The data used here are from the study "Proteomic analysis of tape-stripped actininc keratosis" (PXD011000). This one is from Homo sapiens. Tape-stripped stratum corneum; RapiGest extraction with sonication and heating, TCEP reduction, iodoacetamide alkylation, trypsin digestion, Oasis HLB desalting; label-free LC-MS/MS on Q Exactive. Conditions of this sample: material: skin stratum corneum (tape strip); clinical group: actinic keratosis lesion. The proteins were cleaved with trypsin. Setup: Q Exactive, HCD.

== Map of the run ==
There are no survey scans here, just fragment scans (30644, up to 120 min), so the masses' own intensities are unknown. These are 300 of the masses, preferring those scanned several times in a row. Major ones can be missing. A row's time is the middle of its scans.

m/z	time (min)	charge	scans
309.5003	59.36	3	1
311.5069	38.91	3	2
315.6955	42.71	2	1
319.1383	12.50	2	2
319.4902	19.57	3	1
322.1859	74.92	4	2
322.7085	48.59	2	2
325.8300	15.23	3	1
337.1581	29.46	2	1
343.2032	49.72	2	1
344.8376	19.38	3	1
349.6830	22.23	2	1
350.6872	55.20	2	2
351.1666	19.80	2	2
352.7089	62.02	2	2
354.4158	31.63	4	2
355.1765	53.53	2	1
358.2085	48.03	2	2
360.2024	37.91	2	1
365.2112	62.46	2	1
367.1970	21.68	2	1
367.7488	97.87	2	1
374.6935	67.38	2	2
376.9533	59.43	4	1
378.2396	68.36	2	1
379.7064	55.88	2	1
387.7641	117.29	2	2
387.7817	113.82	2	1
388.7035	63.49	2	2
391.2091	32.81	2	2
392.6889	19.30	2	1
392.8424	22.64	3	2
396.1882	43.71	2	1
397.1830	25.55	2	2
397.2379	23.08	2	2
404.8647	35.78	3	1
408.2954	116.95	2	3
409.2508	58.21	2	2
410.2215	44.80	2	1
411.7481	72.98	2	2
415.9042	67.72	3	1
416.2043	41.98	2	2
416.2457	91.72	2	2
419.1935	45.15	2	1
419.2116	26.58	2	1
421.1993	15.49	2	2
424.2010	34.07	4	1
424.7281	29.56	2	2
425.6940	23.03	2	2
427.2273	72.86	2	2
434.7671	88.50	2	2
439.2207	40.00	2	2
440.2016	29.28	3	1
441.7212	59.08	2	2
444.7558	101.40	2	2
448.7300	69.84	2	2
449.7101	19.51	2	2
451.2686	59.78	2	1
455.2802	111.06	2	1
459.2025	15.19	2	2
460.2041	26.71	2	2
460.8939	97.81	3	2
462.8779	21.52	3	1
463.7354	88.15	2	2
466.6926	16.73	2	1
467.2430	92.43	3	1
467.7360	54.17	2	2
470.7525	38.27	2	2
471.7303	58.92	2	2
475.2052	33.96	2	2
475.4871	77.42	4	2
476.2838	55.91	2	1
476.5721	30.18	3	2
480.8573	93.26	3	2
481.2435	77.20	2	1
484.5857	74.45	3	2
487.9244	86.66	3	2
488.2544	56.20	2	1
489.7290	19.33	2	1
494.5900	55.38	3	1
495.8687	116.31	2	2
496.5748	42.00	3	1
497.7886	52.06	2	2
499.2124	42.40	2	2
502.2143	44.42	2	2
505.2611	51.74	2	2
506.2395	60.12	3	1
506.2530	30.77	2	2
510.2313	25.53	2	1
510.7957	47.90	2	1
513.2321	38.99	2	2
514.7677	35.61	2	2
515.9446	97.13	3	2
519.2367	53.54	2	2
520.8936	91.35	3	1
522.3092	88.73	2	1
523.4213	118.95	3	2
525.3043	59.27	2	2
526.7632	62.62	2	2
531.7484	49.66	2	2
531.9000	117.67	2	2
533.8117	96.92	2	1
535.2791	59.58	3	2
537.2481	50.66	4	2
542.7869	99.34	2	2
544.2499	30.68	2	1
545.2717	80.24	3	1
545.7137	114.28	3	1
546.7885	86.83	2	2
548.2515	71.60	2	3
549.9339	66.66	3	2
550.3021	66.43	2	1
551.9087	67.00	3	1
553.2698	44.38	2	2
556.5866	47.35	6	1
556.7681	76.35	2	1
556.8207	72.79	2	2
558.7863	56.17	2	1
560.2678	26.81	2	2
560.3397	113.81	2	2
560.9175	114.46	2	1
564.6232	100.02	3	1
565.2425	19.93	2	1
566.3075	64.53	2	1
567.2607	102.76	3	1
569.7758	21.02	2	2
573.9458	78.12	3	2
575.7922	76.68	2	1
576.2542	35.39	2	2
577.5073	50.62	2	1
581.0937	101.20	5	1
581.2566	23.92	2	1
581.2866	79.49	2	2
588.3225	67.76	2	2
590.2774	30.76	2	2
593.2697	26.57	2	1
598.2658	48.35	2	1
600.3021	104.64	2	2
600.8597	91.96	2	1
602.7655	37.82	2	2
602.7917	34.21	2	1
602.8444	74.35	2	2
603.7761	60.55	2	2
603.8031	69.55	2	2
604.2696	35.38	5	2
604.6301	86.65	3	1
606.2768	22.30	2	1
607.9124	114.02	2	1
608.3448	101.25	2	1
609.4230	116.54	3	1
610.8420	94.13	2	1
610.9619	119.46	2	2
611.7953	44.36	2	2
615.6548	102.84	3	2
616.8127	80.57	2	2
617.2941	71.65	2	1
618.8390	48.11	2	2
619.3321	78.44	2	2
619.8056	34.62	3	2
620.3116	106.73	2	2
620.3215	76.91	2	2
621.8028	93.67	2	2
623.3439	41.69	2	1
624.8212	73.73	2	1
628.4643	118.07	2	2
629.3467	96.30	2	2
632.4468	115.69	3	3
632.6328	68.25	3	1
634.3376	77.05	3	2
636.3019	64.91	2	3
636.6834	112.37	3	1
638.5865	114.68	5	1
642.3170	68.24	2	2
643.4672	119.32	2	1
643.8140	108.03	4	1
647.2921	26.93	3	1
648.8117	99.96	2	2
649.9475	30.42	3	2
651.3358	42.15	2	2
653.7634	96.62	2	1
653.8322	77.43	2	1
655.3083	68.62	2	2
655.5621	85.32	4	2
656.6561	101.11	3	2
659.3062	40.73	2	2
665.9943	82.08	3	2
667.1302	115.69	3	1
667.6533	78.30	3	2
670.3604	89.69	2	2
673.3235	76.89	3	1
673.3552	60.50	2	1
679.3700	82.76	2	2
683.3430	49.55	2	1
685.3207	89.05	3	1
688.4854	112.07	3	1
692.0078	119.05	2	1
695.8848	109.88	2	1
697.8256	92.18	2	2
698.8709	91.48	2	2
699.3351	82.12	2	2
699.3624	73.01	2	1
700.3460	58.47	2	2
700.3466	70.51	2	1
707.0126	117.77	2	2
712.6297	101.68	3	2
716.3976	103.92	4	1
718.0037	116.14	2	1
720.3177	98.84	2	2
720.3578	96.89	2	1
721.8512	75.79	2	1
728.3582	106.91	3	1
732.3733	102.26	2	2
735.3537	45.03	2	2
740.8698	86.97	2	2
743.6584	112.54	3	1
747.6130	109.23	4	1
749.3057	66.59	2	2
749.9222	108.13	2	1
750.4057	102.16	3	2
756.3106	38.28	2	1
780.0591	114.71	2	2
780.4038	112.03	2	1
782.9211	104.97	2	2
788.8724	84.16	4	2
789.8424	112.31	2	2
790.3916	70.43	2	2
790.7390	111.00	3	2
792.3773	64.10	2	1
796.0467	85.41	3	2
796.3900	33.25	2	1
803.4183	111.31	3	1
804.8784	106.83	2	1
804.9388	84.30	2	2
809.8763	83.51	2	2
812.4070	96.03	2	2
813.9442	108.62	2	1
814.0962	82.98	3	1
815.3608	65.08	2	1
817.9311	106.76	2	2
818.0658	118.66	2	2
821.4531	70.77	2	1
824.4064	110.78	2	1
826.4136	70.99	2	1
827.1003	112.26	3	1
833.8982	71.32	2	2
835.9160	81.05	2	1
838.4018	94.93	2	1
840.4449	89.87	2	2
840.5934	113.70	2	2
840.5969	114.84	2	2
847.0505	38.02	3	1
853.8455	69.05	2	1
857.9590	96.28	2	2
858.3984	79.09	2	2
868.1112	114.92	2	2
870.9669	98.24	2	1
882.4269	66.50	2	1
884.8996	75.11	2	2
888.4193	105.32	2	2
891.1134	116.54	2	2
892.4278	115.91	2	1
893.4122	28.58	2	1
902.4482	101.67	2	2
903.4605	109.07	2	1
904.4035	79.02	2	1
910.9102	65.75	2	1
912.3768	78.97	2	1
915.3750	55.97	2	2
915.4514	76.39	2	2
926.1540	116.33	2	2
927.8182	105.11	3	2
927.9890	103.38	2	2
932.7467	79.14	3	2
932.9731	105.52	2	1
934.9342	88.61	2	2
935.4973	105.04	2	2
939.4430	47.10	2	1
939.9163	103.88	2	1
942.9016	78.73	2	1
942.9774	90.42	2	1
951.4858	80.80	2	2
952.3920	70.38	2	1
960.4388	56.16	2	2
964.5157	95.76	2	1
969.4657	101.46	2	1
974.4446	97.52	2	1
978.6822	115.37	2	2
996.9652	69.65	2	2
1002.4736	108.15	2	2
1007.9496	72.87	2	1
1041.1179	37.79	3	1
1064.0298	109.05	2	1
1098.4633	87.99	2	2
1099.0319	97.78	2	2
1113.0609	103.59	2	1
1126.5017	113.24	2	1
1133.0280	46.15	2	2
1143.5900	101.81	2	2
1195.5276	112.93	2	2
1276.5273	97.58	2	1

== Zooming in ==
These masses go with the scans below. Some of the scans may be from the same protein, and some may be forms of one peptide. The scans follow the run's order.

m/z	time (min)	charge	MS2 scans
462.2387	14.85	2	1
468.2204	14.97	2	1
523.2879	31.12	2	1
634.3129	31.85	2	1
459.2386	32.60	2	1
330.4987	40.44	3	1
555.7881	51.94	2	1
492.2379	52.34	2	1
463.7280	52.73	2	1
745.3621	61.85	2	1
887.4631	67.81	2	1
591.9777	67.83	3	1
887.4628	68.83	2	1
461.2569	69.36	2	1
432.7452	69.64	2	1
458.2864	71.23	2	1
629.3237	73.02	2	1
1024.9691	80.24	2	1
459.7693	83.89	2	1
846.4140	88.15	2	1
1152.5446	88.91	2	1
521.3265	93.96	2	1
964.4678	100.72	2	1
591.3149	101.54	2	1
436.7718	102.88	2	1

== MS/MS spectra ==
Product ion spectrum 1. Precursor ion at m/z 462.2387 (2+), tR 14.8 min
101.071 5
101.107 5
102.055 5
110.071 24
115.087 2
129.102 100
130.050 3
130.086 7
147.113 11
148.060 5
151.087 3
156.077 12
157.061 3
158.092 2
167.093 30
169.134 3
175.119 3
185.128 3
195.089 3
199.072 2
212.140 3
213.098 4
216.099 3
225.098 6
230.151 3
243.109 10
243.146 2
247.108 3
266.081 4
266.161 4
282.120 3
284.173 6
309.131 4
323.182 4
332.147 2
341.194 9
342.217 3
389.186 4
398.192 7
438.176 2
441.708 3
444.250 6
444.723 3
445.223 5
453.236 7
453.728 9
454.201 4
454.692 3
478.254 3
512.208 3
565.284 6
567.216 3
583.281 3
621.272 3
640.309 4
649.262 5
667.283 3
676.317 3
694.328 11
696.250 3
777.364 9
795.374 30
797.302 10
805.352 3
Fragment assignments: 147.113: y1; 341.194: y2; 478.254: y3; 565.284: y4; 694.328: y5; 795.374: y6; 398.192: y6 2+; 230.151: b2; 583.281: b5; 777.364: b6; 389.186: b6 2+; 129.102: y1-H2O; 130.086: y1-NH3; 323.182: y2-H2O; 676.317: y5-H2O; 212.140: b2-H2O; 101.107: a1; 453.236: p-H2O 2+; 453.728: p-NH3 2+; 102.055: imm E; 110.071: imm H
Likeliest peptide: KTESHH(+57.02)K
Confidence: 40%
Also possible: KTESH(+57.02)HK (35%)
The site of the modification is ambiguous.
Source protein: Histone H2A type 1-B/E (H2AC4, P04908) (or a close relative), if the peptide is right

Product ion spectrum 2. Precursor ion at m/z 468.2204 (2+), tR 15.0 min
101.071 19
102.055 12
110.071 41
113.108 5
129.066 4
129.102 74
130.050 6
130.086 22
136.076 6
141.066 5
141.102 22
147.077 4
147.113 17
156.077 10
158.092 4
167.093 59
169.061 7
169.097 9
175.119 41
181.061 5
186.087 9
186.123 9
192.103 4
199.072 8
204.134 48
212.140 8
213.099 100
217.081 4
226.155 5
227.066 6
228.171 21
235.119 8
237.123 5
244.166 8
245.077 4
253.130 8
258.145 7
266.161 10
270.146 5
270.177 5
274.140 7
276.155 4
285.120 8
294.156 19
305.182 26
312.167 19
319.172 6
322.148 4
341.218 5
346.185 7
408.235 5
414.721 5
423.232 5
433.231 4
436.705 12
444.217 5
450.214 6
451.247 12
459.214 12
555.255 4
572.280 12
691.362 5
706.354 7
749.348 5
Fragment assignments: none
Likeliest peptide: none found

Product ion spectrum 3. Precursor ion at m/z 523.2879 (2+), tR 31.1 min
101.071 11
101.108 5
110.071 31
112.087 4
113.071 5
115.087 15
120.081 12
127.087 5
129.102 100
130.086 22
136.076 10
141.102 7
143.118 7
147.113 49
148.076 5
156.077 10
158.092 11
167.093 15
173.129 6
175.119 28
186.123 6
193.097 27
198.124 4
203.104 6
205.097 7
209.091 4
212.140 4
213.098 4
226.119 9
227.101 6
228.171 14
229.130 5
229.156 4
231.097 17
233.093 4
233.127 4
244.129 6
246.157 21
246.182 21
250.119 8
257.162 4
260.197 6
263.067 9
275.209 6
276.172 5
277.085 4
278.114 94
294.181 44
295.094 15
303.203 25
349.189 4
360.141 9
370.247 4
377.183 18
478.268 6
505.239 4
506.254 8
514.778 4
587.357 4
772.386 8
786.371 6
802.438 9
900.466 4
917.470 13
Fragment assignments: 147.113: y1; 260.197: y2; 587.357: y5; 294.181: y5 2+; 802.438: y7; 917.470: y8; 244.129: b2; 786.371: b7; 129.102: y1-H2O; 130.086: y1-NH3; 370.247: y3-H2O; 226.119: b2-H2O; 227.101: b2-NH3; 101.108: a1; 514.778: p-NH3 2+; 101.071: imm Q
Likeliest peptide: KDNTAQQIK
Confidence: 98%
Source protein: Serpin B3 (SERPINB3, P29508)

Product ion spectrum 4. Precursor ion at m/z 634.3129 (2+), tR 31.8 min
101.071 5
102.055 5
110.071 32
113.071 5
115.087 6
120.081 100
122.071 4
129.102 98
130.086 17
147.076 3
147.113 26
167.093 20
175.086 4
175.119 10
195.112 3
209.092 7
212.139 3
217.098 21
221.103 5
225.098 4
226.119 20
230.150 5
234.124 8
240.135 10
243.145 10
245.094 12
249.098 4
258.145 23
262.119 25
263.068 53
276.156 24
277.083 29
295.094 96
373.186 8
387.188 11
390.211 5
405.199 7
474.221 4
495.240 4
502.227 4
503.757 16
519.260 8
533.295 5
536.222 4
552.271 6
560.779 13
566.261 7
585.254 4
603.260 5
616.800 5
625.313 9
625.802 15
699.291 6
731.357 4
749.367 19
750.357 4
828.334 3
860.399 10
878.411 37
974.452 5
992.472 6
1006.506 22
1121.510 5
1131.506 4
Fragment assignments: 147.113: y1; 276.156: y2; 405.199: y3; 533.295: y4; 749.367: y6; 878.411: y7; 1006.506: y8; 503.757: y8 2+; 560.779: y9 2+; 262.119: b2; 390.211: b3; 519.260: b4; 992.472: b8; 1121.510: b9; 129.102: y1-H2O; 130.086: y1-NH3; 258.145: y2-H2O; 387.188: y3-H2O; 731.357: y6-H2O; 860.399: y7-H2O; 495.240: y8-NH3 2+; 552.271: y9-NH3 2+; 245.094: b2-NH3; 373.186: b3-NH3; 502.227: b4-NH3; 974.452: b8-H2O; 234.124: a2; 625.313: p-H2O 2+; 625.802: p-NH3 2+; 212.139: int TK-H2O; 230.150: int TK; 243.145: int NK; 474.221: int KEDT; 102.055: imm E; 120.081: imm F
Likeliest peptide: FNKEDTKEEK
Confidence: 99%
Source protein: Serpin B3 (SERPINB3, P29508)

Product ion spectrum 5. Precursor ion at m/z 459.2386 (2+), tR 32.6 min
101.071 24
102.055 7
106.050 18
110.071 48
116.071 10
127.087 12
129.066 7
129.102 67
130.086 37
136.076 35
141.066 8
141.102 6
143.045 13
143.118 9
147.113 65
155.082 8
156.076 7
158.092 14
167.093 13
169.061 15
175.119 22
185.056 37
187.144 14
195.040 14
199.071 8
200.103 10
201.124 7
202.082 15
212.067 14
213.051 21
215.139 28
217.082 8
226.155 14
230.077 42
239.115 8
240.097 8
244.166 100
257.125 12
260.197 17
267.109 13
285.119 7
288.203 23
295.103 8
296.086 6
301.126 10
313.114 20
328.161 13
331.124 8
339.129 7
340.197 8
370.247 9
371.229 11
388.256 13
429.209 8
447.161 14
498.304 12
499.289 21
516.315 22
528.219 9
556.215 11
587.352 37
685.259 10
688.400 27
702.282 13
Compared with scan 3, the neutral mass is about 128.10 Da lighter. The peaks in common include that scan's y1, y2 and y5.
Fragment assignments: 147.113: y1; 260.197: y2; 388.256: y3; 516.315: y4; 587.352: y5; 688.400: y6; 230.077: b2; 331.124: b3; 129.102: y1-H2O; 130.086: y1-NH3; 370.247: y3-H2O; 371.229: y3-NH3; 498.304: y4-H2O; 499.289: y4-NH3; 212.067: b2-H2O; 213.051: b2-NH3; 313.114: b3-H2O; 202.082: a2; 328.161: int AQQ; 429.209: int TAQQ; 101.071: imm Q
Likeliest peptide: DNTAQQIK
Confidence: 99%
Source protein: Serpin B3 (SERPINB3, P29508)

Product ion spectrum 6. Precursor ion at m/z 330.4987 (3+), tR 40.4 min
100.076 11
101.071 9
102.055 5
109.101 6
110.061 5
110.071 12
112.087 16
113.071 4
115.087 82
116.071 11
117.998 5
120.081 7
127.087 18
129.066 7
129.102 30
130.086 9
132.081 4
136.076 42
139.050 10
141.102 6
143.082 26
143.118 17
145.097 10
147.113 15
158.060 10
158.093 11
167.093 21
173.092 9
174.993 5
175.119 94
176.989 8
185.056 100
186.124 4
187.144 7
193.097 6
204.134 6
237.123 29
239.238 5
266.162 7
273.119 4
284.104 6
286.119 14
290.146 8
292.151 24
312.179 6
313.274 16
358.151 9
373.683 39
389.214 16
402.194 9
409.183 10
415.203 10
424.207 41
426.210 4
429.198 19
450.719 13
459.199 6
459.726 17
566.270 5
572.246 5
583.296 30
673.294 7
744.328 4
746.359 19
Fragment assignments: 175.119: y1; 290.146: y2; 389.214: y3; 583.296: y4; 292.151: y4 2+; 746.359: y5; 373.683: y5 2+; 424.207: y6 2+; 459.726: y7 2+; 143.082: b2; 158.093: y1-NH3; 273.119: y2-NH3; 566.270: y4-NH3; 415.203: y6-H2O 2+; 450.719: y7-H2O 2+; 115.087: a2; 145.097: int AT-CO; 173.092: int AT; 358.151: int YH(+57.02); 409.183: int H(+57.02)VD; 459.199: int TYH(+57.02); 572.246: int YH(+57.02)VD; 110.071: imm H; 112.087: imm R-NH3; 136.076: imm Y
Likeliest peptide: AATYH(+57.02)VDR
Confidence: 90%
Source protein: Serpin B3 (SERPINB3, P29508) (or a close relative)

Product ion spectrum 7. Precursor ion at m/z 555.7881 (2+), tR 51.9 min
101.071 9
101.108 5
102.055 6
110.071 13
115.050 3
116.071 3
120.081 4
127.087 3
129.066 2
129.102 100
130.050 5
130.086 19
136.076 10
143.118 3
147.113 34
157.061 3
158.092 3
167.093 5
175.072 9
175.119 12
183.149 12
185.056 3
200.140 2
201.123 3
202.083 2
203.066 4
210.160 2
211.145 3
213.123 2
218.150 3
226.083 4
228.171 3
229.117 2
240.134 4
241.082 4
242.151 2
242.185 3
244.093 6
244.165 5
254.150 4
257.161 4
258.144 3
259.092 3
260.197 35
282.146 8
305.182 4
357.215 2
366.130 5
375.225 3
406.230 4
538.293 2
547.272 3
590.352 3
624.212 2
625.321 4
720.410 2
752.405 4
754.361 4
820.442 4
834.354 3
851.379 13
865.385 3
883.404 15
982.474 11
Fragment assignments: 147.113: y1; 260.197: y2; 375.225: y3; 538.293: y4; 625.321: y5; 754.361: y6; 883.404: y7; 982.474: y8; 228.171: b2; 357.215: b3; 851.379: b7; 129.102: y1-H2O; 130.086: y1-NH3; 242.185: y2-H2O; 210.160: b2-H2O; 211.145: b2-NH3; 834.354: b7-NH3; 101.108: a1; 547.272: p-NH3 2+; 366.130: int SYD; 102.055: imm E; 136.076: imm Y
Likeliest peptide: KVEESYDLK
Confidence: 99%
Source protein: Serpin B3 (SERPINB3, P29508)

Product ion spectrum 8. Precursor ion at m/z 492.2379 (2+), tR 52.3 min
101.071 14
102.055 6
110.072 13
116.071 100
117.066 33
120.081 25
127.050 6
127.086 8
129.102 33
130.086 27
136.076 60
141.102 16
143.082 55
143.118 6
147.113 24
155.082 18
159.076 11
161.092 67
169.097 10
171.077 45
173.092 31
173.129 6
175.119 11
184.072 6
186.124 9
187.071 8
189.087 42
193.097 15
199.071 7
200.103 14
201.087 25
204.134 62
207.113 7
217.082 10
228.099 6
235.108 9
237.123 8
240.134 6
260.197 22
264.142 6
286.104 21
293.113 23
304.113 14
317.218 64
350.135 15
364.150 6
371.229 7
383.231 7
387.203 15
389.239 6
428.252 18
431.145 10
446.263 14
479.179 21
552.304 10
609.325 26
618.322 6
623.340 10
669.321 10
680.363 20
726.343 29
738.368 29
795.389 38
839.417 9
Fragment assignments: 147.113: y1; 260.197: y2; 446.263: y3; 609.325: y4; 680.363: y5; 795.389: y6; 189.087: b2; 304.113: b3; 129.102: y1-H2O; 130.086: y1-NH3; 428.252: y3-H2O; 171.077: b2-H2O; 286.104: b3-H2O; 161.092: a2; 350.135: int DAY; 136.076: imm Y
Likeliest peptide: STDAYE(+57.02)LK
Confidence: 70%
Source protein: Serpin B3 (SERPINB3, P29508) (or a close relative), if the peptide is right

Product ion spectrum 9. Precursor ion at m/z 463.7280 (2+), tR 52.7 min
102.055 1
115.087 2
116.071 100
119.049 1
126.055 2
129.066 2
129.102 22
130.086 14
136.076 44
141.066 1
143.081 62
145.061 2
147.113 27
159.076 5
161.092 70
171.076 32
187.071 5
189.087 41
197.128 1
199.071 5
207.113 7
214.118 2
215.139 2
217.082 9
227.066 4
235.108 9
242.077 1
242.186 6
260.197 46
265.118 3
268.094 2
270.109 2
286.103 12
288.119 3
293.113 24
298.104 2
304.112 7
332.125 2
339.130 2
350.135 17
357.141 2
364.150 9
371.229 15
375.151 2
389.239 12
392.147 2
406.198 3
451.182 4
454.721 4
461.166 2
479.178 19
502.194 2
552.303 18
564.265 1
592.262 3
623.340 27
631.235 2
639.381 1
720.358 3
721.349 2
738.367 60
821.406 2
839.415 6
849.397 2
Fragment assignments: 147.113: y1; 260.197: y2; 389.239: y3; 552.303: y4; 623.340: y5; 738.367: y6; 839.415: y7; 189.087: b2; 304.112: b3; 375.151: b4; 129.102: y1-H2O; 130.086: y1-NH3; 242.186: y2-H2O; 371.229: y3-H2O; 720.358: y6-H2O; 821.406: y7-H2O; 171.076: b2-H2O; 286.103: b3-H2O; 357.141: b4-H2O; 161.092: a2; 454.721: p-H2O 2+; 159.076: int DA-CO; 187.071: int DA; 199.071: int TD-H2O; 207.113: int AY-CO; 217.082: int TD; 235.108: int AY; 265.118: int YE-CO; 270.109: int TDA-H2O; 288.119: int TDA; 293.113: int YE; 350.135: int DAY; 364.150: int AYE; 406.198: int YEL; 451.182: int TDAY; 479.178: int DAYE; 102.055: imm E; 136.076: imm Y
Likeliest peptide: STDAYELK
Confidence: 99%
Source protein: Serpin B3 (SERPINB3, P29508) (or a close relative)

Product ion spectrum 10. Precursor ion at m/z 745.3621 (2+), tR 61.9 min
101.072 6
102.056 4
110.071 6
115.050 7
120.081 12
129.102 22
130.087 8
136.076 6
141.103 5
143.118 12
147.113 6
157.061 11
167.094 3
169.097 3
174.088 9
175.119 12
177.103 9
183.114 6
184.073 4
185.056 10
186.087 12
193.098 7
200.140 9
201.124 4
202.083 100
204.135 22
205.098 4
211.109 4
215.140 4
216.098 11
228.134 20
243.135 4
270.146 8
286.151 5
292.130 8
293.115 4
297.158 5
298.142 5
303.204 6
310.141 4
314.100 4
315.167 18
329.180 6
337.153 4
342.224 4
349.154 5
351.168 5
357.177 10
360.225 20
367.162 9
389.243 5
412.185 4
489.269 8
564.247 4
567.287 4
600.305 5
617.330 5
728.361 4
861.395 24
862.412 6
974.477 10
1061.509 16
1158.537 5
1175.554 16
Fragment assignments: 147.113: y1; 303.204: y3; 489.269: y4; 617.330: y5; 861.395: y7; 974.477: y8; 1061.509: y9; 1175.554: y10; 202.083: b2; 315.167: b3; 129.102: y1-H2O; 130.087: y1-NH3; 600.305: y5-NH3; 728.361: y6-H2O; 1158.537: y10-NH3; 184.073: b2-H2O; 185.056: b2-NH3; 297.158: b3-H2O; 298.142: b3-NH3; 412.185: b4-NH3; 174.088: a2; 183.114: int SL-H2O; 200.140: int NL-CO; 201.124: int SL; 228.134: int NL; 101.072: imm Q; 102.056: imm E
Likeliest peptide: SNLNSLDEQE(+57.02)GVK
Confidence: 45%
Source protein: Gamma-glutamylcyclotransferase (GGCT, O75223), if the peptide is right

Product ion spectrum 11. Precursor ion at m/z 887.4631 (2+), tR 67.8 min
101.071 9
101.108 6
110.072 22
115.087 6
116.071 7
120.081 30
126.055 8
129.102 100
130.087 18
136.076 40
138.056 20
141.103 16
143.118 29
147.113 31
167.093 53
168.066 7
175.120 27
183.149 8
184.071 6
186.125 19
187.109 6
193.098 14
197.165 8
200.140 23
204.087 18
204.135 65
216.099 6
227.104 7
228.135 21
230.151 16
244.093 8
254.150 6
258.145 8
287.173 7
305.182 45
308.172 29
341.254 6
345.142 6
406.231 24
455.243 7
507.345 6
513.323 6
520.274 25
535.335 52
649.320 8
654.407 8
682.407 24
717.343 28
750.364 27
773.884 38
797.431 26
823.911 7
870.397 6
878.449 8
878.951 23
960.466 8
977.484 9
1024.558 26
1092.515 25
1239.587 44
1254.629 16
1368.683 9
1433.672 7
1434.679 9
Fragment assignments: 147.113: y1; 204.135: y2; 305.182: y3; 406.231: y4; 520.274: y5; 649.320: y6; 750.364: y7; 977.484: y9; 1092.515: y10; 1239.587: y11; 1433.672: y12; 717.343: y12 2+; 773.884: y13 2+; 341.254: b3; 535.335: b4; 682.407: b5; 797.431: b6; 1024.558: b8; 1254.629: b10; 1368.683: b11; 129.102: y1-H2O; 130.087: y1-NH3; 186.125: y2-H2O; 187.109: y2-NH3; 287.173: y3-H2O; 960.466: y9-NH3; 101.108: a1; 507.345: a4; 654.407: a5; 878.449: p-H2O 2+; 878.951: p-NH3 2+; 200.140: int QV-CO; 216.099: int NT; 228.135: int QV; 244.093: int DQ; 308.172: int LH(+57.02); 345.142: int TEN; 455.243: int LH(+57.02)F; 101.071: imm Q; 110.072: imm H; 120.081: imm F; 1434.679: y12 13C
Likeliest peptide: KVLH(+57.02)FDQVTENTTGK
Confidence: 90%
Source protein: Serpin B3 (SERPINB3, P29508)

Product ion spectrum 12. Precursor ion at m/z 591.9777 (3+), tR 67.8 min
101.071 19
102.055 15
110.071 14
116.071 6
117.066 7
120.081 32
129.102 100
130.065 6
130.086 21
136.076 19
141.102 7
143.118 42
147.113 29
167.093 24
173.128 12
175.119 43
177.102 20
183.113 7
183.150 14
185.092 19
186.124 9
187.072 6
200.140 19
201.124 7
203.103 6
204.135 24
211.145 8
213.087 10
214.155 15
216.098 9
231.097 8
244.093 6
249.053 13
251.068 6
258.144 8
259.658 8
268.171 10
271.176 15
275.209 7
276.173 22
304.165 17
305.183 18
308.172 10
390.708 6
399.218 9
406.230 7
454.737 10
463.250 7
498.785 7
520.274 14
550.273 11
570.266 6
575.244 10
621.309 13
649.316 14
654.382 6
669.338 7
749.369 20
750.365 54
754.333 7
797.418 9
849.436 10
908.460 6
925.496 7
Fragment assignments: 147.113: y1; 204.135: y2; 305.183: y3; 406.230: y4; 520.274: y5; 649.316: y6; 750.365: y7; 849.436: y8; 268.171: b4 2+; 399.218: b6 2+; 925.496: b7; 463.250: b7 2+; 129.102: y1-H2O; 130.086: y1-NH3; 186.124: y2-H2O; 211.145: b2-NH3; 259.658: b4-NH3 2+; 390.708: b6-NH3 2+; 908.460: b7-NH3; 454.737: b7-NH3 2+; 570.266: int LH(+57.02)FD; 101.071: imm Q; 102.055: imm E; 110.071: imm H; 120.081: imm F
Likeliest peptide: KVLH(+57.02)FDQVTENTTGK
Confidence: 45%
Also possible: (+57.02)-KVLHFDQVTENTTGK (25%)
The site of the modification is ambiguous.
Source protein: Serpin B3 (SERPINB3, P29508), if the peptide is right

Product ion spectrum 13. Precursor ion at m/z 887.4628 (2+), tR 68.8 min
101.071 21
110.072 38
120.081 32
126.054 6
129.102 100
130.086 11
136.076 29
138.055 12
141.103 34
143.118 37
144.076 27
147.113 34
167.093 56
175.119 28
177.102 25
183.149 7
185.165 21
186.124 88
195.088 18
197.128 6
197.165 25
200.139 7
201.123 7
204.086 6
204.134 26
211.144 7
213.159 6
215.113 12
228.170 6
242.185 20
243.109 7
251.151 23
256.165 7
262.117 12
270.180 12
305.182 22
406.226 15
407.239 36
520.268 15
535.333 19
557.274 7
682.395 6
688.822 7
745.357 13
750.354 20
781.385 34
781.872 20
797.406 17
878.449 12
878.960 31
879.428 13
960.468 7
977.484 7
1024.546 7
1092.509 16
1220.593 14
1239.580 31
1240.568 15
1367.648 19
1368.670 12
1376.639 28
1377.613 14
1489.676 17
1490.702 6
Fragment assignments: 147.113: y1; 204.134: y2; 305.182: y3; 406.226: y4; 520.268: y5; 750.354: y7; 977.484: y9; 1092.509: y10; 1239.580: y11; 1376.639: y12; 688.822: y12 2+; 745.357: y13 2+; 186.124: b1; 535.333: b4; 682.395: b5; 1024.546: b8; 1368.670: b11; 129.102: y1-H2O; 130.086: y1-NH3; 960.468: y9-NH3; 878.449: p-H2O 2+; 878.960: p-NH3 2+; 101.071: imm Q; 110.072: imm H; 120.081: imm F
Likeliest peptide: (+57.02)-KVLHFDQVTENTTGK
Confidence: 45%
Source protein: Serpin B3 (SERPINB3, P29508), if the peptide is right

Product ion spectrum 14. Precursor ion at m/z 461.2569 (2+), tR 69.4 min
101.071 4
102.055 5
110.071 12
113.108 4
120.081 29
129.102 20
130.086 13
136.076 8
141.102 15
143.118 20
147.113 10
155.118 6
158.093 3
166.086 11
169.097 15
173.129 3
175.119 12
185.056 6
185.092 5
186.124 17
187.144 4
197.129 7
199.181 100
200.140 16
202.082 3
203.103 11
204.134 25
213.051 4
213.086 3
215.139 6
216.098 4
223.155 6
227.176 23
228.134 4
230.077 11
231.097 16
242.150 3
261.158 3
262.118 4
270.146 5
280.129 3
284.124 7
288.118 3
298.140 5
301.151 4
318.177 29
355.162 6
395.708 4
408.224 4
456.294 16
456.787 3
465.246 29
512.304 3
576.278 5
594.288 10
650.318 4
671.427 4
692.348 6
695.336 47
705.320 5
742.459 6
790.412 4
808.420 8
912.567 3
Fragment assignments: none
Likeliest peptide: none found

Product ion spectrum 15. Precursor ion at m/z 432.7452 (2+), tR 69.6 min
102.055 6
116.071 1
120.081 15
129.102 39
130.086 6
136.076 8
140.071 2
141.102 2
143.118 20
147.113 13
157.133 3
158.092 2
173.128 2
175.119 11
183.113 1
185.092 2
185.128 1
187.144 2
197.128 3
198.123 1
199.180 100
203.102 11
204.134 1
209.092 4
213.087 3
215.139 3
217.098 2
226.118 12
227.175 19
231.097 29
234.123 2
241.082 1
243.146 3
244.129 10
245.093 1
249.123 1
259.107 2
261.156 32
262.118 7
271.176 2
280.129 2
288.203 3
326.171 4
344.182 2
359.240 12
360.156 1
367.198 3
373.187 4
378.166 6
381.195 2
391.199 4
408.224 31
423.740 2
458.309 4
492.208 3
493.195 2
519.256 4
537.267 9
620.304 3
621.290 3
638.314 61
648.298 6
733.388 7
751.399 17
Fragment assignments: 147.113: y1; 261.156: y2; 408.224: y3; 537.267: y4; 638.314: y5; 751.399: y6; 227.175: b2; 129.102: y1-H2O; 130.086: y1-NH3; 243.146: y2-H2O; 244.129: y2-NH3; 391.199: y3-NH3; 519.256: y4-H2O; 620.304: y5-H2O; 621.290: y5-NH3; 733.388: y6-H2O; 367.198: y6-H2O 2+; 199.180: a2; 423.740: p-H2O 2+; 187.144: int LT-CO; 197.128: int LT-H2O; 203.102: int TE-CO; 213.087: int TE-H2O; 215.139: int LT; 231.097: int TE; 234.123: int FN-CO; 262.118: int FN; 326.171: int LTE-H2O; 344.182: int LTE; 360.156: int TEF-H2O; 378.166: int TEF; 492.208: int TEFN; 102.055: imm E; 120.081: imm F
Likeliest peptide: LLTEFNK
Confidence: 99%
Source protein: Serpin B3 (SERPINB3, P29508) (or a close relative)

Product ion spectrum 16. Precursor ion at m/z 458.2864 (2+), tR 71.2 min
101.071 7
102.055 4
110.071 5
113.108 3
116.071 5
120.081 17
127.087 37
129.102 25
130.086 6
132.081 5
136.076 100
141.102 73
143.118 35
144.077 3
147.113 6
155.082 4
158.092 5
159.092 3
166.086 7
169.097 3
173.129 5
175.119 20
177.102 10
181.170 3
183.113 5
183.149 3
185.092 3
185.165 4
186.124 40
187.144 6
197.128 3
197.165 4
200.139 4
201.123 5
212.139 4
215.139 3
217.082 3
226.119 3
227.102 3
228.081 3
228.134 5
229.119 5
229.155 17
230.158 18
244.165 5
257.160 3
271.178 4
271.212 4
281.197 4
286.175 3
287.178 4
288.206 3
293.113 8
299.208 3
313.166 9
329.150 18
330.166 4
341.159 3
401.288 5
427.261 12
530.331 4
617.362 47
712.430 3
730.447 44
Fragment assignments: 175.119: y1; 288.206: y2; 401.288: y3; 530.331: y4; 617.362: y5; 730.447: y6; 186.124: b1; 299.208: b2; 158.092: y1-NH3; 271.178: y2-NH3; 712.430: y6-H2O; 281.197: b2-H2O; 271.212: a2; 330.166: int LSE; 102.055: imm E
Likeliest peptide: (+57.02)-KLSELLR
Confidence: 80%
Also possible: K(+57.02)LSELLR (10%)
The site of the modification is ambiguous.
Source protein: Heat shock protein HSP 90-alpha (HSP90AA1, P07900)

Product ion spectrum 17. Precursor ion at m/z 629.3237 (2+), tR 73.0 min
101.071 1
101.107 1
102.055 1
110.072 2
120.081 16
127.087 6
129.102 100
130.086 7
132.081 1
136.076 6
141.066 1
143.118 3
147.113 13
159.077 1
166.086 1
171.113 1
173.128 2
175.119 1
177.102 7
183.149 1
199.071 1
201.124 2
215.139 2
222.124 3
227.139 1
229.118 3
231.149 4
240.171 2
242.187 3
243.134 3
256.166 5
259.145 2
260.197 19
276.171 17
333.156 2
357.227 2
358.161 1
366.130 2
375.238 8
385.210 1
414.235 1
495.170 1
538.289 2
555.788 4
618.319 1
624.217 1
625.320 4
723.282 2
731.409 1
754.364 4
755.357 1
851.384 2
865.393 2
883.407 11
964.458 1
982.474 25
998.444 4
Compared with scan 7, the neutral mass is about 147.07 Da heavier. Shared peaks include scan 7's y1, y2, y4, y5, y6 and y8. Moved by the same mass: scan 7's b2 to 375.238 (b3 here), b7 to 998.444 (b8 here).
Fragment assignments: 147.113: y1; 260.197: y2; 538.289: y4; 625.320: y5; 754.364: y6; 982.474: y8; 555.788: y9 2+; 276.171: b2; 375.238: b3; 998.444: b8; 129.102: y1-H2O; 130.086: y1-NH3; 242.187: y2-H2O; 964.458: y8-H2O; 259.145: b2-NH3; 357.227: b3-H2O; 201.124: int VE-CO; 229.118: int VE; 358.161: int VEE; 366.130: int SYD; 495.170: int ESYD; 101.107: imm K; 102.055: imm E; 120.081: imm F; 136.076: imm Y
Likeliest peptide: FKVEESYDLK
Confidence: 99%
Source protein: Serpin B3 (SERPINB3, P29508)

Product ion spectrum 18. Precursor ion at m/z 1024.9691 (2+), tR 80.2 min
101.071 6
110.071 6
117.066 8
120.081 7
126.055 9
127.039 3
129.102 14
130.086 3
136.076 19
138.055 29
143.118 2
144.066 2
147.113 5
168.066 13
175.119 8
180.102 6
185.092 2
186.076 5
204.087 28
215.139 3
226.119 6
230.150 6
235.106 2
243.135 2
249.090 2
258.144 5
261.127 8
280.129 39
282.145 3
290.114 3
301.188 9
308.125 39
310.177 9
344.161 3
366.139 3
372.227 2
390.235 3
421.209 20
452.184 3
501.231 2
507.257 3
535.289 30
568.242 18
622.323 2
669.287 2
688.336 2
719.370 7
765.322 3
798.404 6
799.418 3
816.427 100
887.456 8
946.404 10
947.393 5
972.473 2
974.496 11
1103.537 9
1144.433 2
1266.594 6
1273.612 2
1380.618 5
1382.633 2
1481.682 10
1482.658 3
Fragment assignments: 147.113: y1; 310.177: y2; 535.289: y4; 622.323: y5; 719.370: y6; 816.427: y7; 887.456: y8; 974.496: y9; 1103.537: y10; 1266.594: y11; 1380.618: y12; 1481.682: y13; 308.125: b2; 421.209: b3; 568.242: b4; 669.287: b5; 946.404: b7; 129.102: y1-H2O; 130.086: y1-NH3; 798.404: y7-H2O; 290.114: b2-H2O; 765.322: b6-H2O; 117.066: a1; 280.129: a2; 185.092: int PS; 226.119: int PQ; 249.090: int M(+15.99)T; 261.127: int LM(+15.99); 282.145: int PPS; 507.257: int PPSPQ; 101.071: imm Q; 136.076: imm Y
Likeliest peptide: (+57.02)-SYLM(+15.99)TNYESAPPSPQYK
Confidence: 75%
Source protein: Gamma-glutamylcyclotransferase (GGCT, O75223), if the peptide is right

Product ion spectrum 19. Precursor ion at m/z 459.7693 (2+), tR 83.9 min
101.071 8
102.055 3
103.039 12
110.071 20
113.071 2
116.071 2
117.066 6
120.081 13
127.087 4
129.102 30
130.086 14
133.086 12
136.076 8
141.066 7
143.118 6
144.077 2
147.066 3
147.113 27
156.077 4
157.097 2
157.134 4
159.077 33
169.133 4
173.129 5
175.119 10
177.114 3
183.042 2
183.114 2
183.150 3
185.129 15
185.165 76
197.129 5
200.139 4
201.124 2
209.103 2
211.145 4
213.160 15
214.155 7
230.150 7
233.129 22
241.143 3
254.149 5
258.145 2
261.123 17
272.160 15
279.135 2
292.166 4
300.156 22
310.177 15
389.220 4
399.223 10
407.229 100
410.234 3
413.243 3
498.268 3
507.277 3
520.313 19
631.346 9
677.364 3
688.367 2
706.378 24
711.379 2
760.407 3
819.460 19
Fragment assignments: 147.113: y1; 310.177: y2; 407.229: y3; 520.313: y4; 706.378: y5; 819.460: y6; 410.234: y6 2+; 213.160: b2; 399.223: b3; 129.102: y1-H2O; 130.086: y1-NH3; 292.166: y2-H2O; 389.220: y3-H2O; 688.367: y5-H2O; 185.165: a2; 183.150: int IP-CO; 211.145: int IP; 233.129: int PY-CO; 261.123: int PY; 272.160: int LE(+57.02)-CO; 300.156: int LE(+57.02); 413.243: int LE(+57.02)I; 136.076: imm Y
Likeliest peptide: VLE(+57.02)IPYK
Confidence: 90%
Source protein: Serpin B3 (SERPINB3, P29508) (or a close relative)

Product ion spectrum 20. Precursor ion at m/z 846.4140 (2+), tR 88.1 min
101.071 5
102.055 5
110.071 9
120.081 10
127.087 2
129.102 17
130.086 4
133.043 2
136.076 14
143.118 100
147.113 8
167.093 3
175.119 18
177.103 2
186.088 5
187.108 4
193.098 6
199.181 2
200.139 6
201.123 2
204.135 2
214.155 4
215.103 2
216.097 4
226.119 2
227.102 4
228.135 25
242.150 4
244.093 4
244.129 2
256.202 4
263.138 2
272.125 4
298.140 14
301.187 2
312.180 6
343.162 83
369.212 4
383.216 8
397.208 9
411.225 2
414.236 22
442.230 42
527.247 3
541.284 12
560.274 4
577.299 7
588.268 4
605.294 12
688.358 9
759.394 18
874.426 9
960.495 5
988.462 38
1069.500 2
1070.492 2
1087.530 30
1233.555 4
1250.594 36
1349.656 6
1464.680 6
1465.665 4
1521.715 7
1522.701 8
Fragment assignments: 175.119: y1; 312.180: y2; 383.216: y3; 541.284: y5; 688.358: y6; 759.394: y7; 874.426: y8; 988.462: y9; 1087.530: y10; 1250.594: y11; 1349.656: y12; 1464.680: y13; 1521.715: y14; 228.135: b2; 343.162: b3; 442.230: b4; 605.294: b5; 143.118: a1; 200.139: a2; 414.236: a4; 577.299: a5; 187.108: int DV-CO; 215.103: int DV; 263.138: int VY; 272.125: int GDV; 110.071: imm H; 120.081: imm F; 136.076: imm Y
Likeliest peptide: (+57.02)-LGDVYVNDAFGTAHR
Confidence: 90%
Source protein: Phosphoglycerate kinase 1 (PGK1, P00558) (or a close relative)

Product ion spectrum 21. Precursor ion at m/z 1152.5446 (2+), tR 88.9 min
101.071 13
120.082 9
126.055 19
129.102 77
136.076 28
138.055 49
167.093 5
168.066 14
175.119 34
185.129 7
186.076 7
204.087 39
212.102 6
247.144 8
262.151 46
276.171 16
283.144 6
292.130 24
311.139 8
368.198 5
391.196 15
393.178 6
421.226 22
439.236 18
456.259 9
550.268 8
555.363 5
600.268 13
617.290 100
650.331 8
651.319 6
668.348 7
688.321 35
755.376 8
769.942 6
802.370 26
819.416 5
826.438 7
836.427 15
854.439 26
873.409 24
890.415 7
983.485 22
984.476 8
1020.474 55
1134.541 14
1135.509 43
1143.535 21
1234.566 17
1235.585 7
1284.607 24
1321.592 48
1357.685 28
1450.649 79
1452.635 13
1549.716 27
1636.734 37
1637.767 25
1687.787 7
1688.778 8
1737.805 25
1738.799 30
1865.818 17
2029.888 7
Fragment assignments: 175.119: y1; 262.151: y2; 391.196: y3; 617.290: y5; 688.321: y6; 802.370: y7; 873.409: y8; 1020.474: y9; 1135.509: y10; 1234.566: y11; 1321.592: y12; 1450.649: y13; 1549.716: y14; 1636.734: y15; 1737.805: y16; 1865.818: y17; 276.171: b2; 439.236: b3; 668.348: b5; 755.376: b6; 854.439: b7; 983.485: b8; 1284.607: b11; 1687.787: b15; 600.268: y5-NH3; 421.226: b3-H2O; 550.268: b4-NH3; 650.331: b5-H2O; 651.319: b5-NH3; 836.427: b7-H2O; 1143.535: p-H2O 2+; 283.144: int FY-CO; 292.130: int YQ; 311.139: int FY; 393.178: int YQT; 101.071: imm Q; 120.082: imm F; 136.076: imm Y; 1688.778: b15 13C; 1738.799: y16 13C
Likeliest peptide: KFYQTSVESVDFANAPEESR
Confidence: 99%
Source protein: Serpin B3 (SERPINB3, P29508)

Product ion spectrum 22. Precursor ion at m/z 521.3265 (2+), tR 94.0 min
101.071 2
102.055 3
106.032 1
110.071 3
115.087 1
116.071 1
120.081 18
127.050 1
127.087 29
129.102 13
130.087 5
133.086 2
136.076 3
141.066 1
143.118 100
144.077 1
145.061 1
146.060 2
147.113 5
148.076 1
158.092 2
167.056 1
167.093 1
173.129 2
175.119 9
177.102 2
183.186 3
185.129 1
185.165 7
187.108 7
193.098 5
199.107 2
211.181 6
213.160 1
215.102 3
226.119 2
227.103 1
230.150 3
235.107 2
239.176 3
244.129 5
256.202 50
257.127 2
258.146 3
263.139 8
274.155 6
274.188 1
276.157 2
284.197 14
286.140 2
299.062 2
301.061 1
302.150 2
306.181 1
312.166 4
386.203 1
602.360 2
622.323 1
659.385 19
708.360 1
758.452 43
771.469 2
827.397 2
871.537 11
Fragment assignments: 175.119: y1; 274.188: y2; 602.360: y5; 659.385: y6; 758.452: y7; 871.537: y8; 284.197: b2; 158.092: y1-NH3; 143.118: a1; 256.202: a2; 185.165: int LV-CO; 213.160: int LV; 258.146: int VGT; 386.203: int GTNL
Likeliest peptide: (+57.02)-ILVGTNLVR
Confidence: 85%
Source protein: Vacuolar protein sorting-associated protein 35 (VPS35, Q96QK1)

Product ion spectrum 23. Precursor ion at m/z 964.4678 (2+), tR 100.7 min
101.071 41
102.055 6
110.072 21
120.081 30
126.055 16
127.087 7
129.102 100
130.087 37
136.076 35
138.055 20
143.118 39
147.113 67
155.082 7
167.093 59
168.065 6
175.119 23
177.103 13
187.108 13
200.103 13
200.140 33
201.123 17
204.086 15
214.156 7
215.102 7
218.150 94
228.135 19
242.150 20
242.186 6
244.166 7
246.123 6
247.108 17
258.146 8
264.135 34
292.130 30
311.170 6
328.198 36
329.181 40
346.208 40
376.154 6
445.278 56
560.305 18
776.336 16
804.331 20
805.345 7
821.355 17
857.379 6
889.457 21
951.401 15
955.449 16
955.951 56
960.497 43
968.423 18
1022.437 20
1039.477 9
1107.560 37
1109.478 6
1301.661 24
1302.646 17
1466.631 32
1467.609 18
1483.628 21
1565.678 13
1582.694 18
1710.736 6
Fragment assignments: 147.113: y1; 218.150: y2; 346.208: y3; 445.278: y4; 560.305: y5; 889.457: y8; 960.497: y9; 1107.560: y10; 1301.661: y11; 292.130: b2; 821.355: b6; 968.423: b7; 1039.477: b8; 1483.628: b12; 1582.694: b13; 129.102: y1-H2O; 130.087: y1-NH3; 200.140: y2-H2O; 201.123: y2-NH3; 328.198: y3-H2O; 329.181: y3-NH3; 376.154: b3-NH3; 804.331: b6-NH3; 951.401: b7-NH3; 1022.437: b8-NH3; 1109.478: b9-NH3; 1466.631: b12-NH3; 1565.678: b13-NH3; 101.071: a1; 264.135: a2; 955.449: p-H2O 2+; 955.951: p-NH3 2+; 187.108: int DV-CO; 200.103: int QA; 215.102: int DV; 228.135: int VQ; 102.055: imm E; 110.072: imm H; 120.081: imm F; 136.076: imm Y
Likeliest peptide: QYTSFH(+57.02)FASLEDVQAK
Confidence: 90%
Source protein: Serpin B3 (SERPINB3, P29508)

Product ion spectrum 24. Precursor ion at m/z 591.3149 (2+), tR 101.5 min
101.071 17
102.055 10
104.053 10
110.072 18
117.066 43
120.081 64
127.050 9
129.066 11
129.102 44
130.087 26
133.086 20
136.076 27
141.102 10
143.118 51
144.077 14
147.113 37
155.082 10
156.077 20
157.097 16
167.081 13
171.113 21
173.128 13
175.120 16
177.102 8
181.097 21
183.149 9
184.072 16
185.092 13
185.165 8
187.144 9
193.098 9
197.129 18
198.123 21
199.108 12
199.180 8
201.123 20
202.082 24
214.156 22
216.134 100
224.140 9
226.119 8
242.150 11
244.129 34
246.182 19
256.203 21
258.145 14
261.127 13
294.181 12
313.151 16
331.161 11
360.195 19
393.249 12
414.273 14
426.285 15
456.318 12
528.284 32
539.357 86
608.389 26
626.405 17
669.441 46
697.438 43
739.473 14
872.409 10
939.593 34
Fragment assignments: 147.113: y1; 246.182: y2; 202.082: b2; 129.102: y1-H2O; 130.087: y1-NH3; 184.072: b2-H2O; 117.066: a1; 102.055: imm E; 104.053: imm M; 136.076: imm Y
Likeliest peptide: (+57.02)-SGMYVVIEVK
Confidence: 35%
Source protein: Gamma-glutamylcyclotransferase (GGCT, O75223), if the peptide is right

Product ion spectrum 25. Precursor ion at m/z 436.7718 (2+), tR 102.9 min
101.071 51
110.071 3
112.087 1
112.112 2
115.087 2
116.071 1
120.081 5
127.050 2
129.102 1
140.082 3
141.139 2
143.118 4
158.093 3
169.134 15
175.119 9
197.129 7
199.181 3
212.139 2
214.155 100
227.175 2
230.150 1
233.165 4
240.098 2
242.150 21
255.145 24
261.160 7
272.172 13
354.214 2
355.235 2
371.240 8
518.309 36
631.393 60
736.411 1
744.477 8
Fragment assignments: 175.119: y1; 272.172: y2; 371.240: y3; 518.309: y4; 631.393: y5; 744.477: y6; 242.150: b2; 355.235: b3; 158.093: y1-NH3; 255.145: y2-NH3; 354.214: y3-NH3; 101.071: a1; 214.155: a2; 169.134: int VP-CO; 197.129: int VP; 199.181: int LL-CO; 227.175: int LL; 233.165: int LF-CO; 261.160: int LF; 112.087: imm R-NH3; 120.081: imm F
Likeliest peptide: (+57.02)-ALLFVPR
Confidence: 90%
Source protein: Heat shock protein HSP 90-alpha (HSP90AA1, P07900) (or a close relative)

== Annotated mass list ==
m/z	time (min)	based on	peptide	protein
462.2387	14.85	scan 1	KTESHH(+57.02)K (only a guess)	H2AC4 (or a close relative), if the peptide is right
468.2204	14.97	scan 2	no label	-
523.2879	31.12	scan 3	KDNTAQQIK	SERPINB3
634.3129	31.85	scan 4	FNKEDTKEEK	SERPINB3
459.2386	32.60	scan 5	DNTAQQIK	SERPINB3
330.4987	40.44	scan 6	AATYH(+57.02)VDR	SERPINB3 (or a close relative)
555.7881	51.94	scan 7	KVEESYDLK	SERPINB3
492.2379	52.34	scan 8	STDAYE(+57.02)LK (uncertain)	SERPINB3 (or a close relative), if the peptide is right
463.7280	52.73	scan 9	STDAYELK	SERPINB3 (or a close relative)
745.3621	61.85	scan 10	SNLNSLDEQE(+57.02)GVK (only a guess)	GGCT, if the peptide is right
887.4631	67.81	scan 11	KVLH(+57.02)FDQVTENTTGK	SERPINB3
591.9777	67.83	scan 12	KVLH(+57.02)FDQVTENTTGK (only a guess)	SERPINB3, if the peptide is right
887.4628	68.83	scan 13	(+57.02)-KVLHFDQVTENTTGK (only a guess)	SERPINB3, if the peptide is right
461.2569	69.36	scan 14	no label	-
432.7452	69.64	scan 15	LLTEFNK	SERPINB3 (or a close relative)
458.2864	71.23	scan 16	(+57.02)-KLSELLR (site uncertain)	HSP90AA1
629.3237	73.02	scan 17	FKVEESYDLK	SERPINB3
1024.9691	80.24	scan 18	(+57.02)-SYLM(+15.99)TNYESAPPSPQYK (uncertain)	GGCT, if the peptide is right
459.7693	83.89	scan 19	VLE(+57.02)IPYK	SERPINB3 (or a close relative)
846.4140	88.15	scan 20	(+57.02)-LGDVYVNDAFGTAHR	PGK1 (or a close relative)
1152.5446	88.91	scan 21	KFYQTSVESVDFANAPEESR	SERPINB3
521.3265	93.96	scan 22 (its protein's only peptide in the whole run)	(+57.02)-ILVGTNLVR	VPS35 (rests on one peptide)
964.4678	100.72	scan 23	QYTSFH(+57.02)FASLEDVQAK	SERPINB3
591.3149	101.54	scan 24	(+57.02)-SGMYVVIEVK (only a guess)	GGCT, if the peptide is right
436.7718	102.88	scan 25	(+57.02)-ALLFVPR	HSP90AA1 (or a close relative)

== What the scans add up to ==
- Scans 3, 4, 5, 6, 7, 9, 11, 15, 17, 19, 21 and 23: 12 peptides of Serpin B3 (SERPINB3, P29508). These scans cover residues 46-77, 88-102, 125-144, 190-199, 215-237 and 287-296 of its 390 residues. 4 of the peptides could also come from a close relative. Scans 8, 12 and 13 may belong here too.
- Scans 16 and 25: 2 peptides of Heat shock protein HSP 90-alpha (HSP90AA1, P07900). These scans cover residues 339-345 and 458-464 of its 732 residues. 1 of the peptides could also come from a close relative.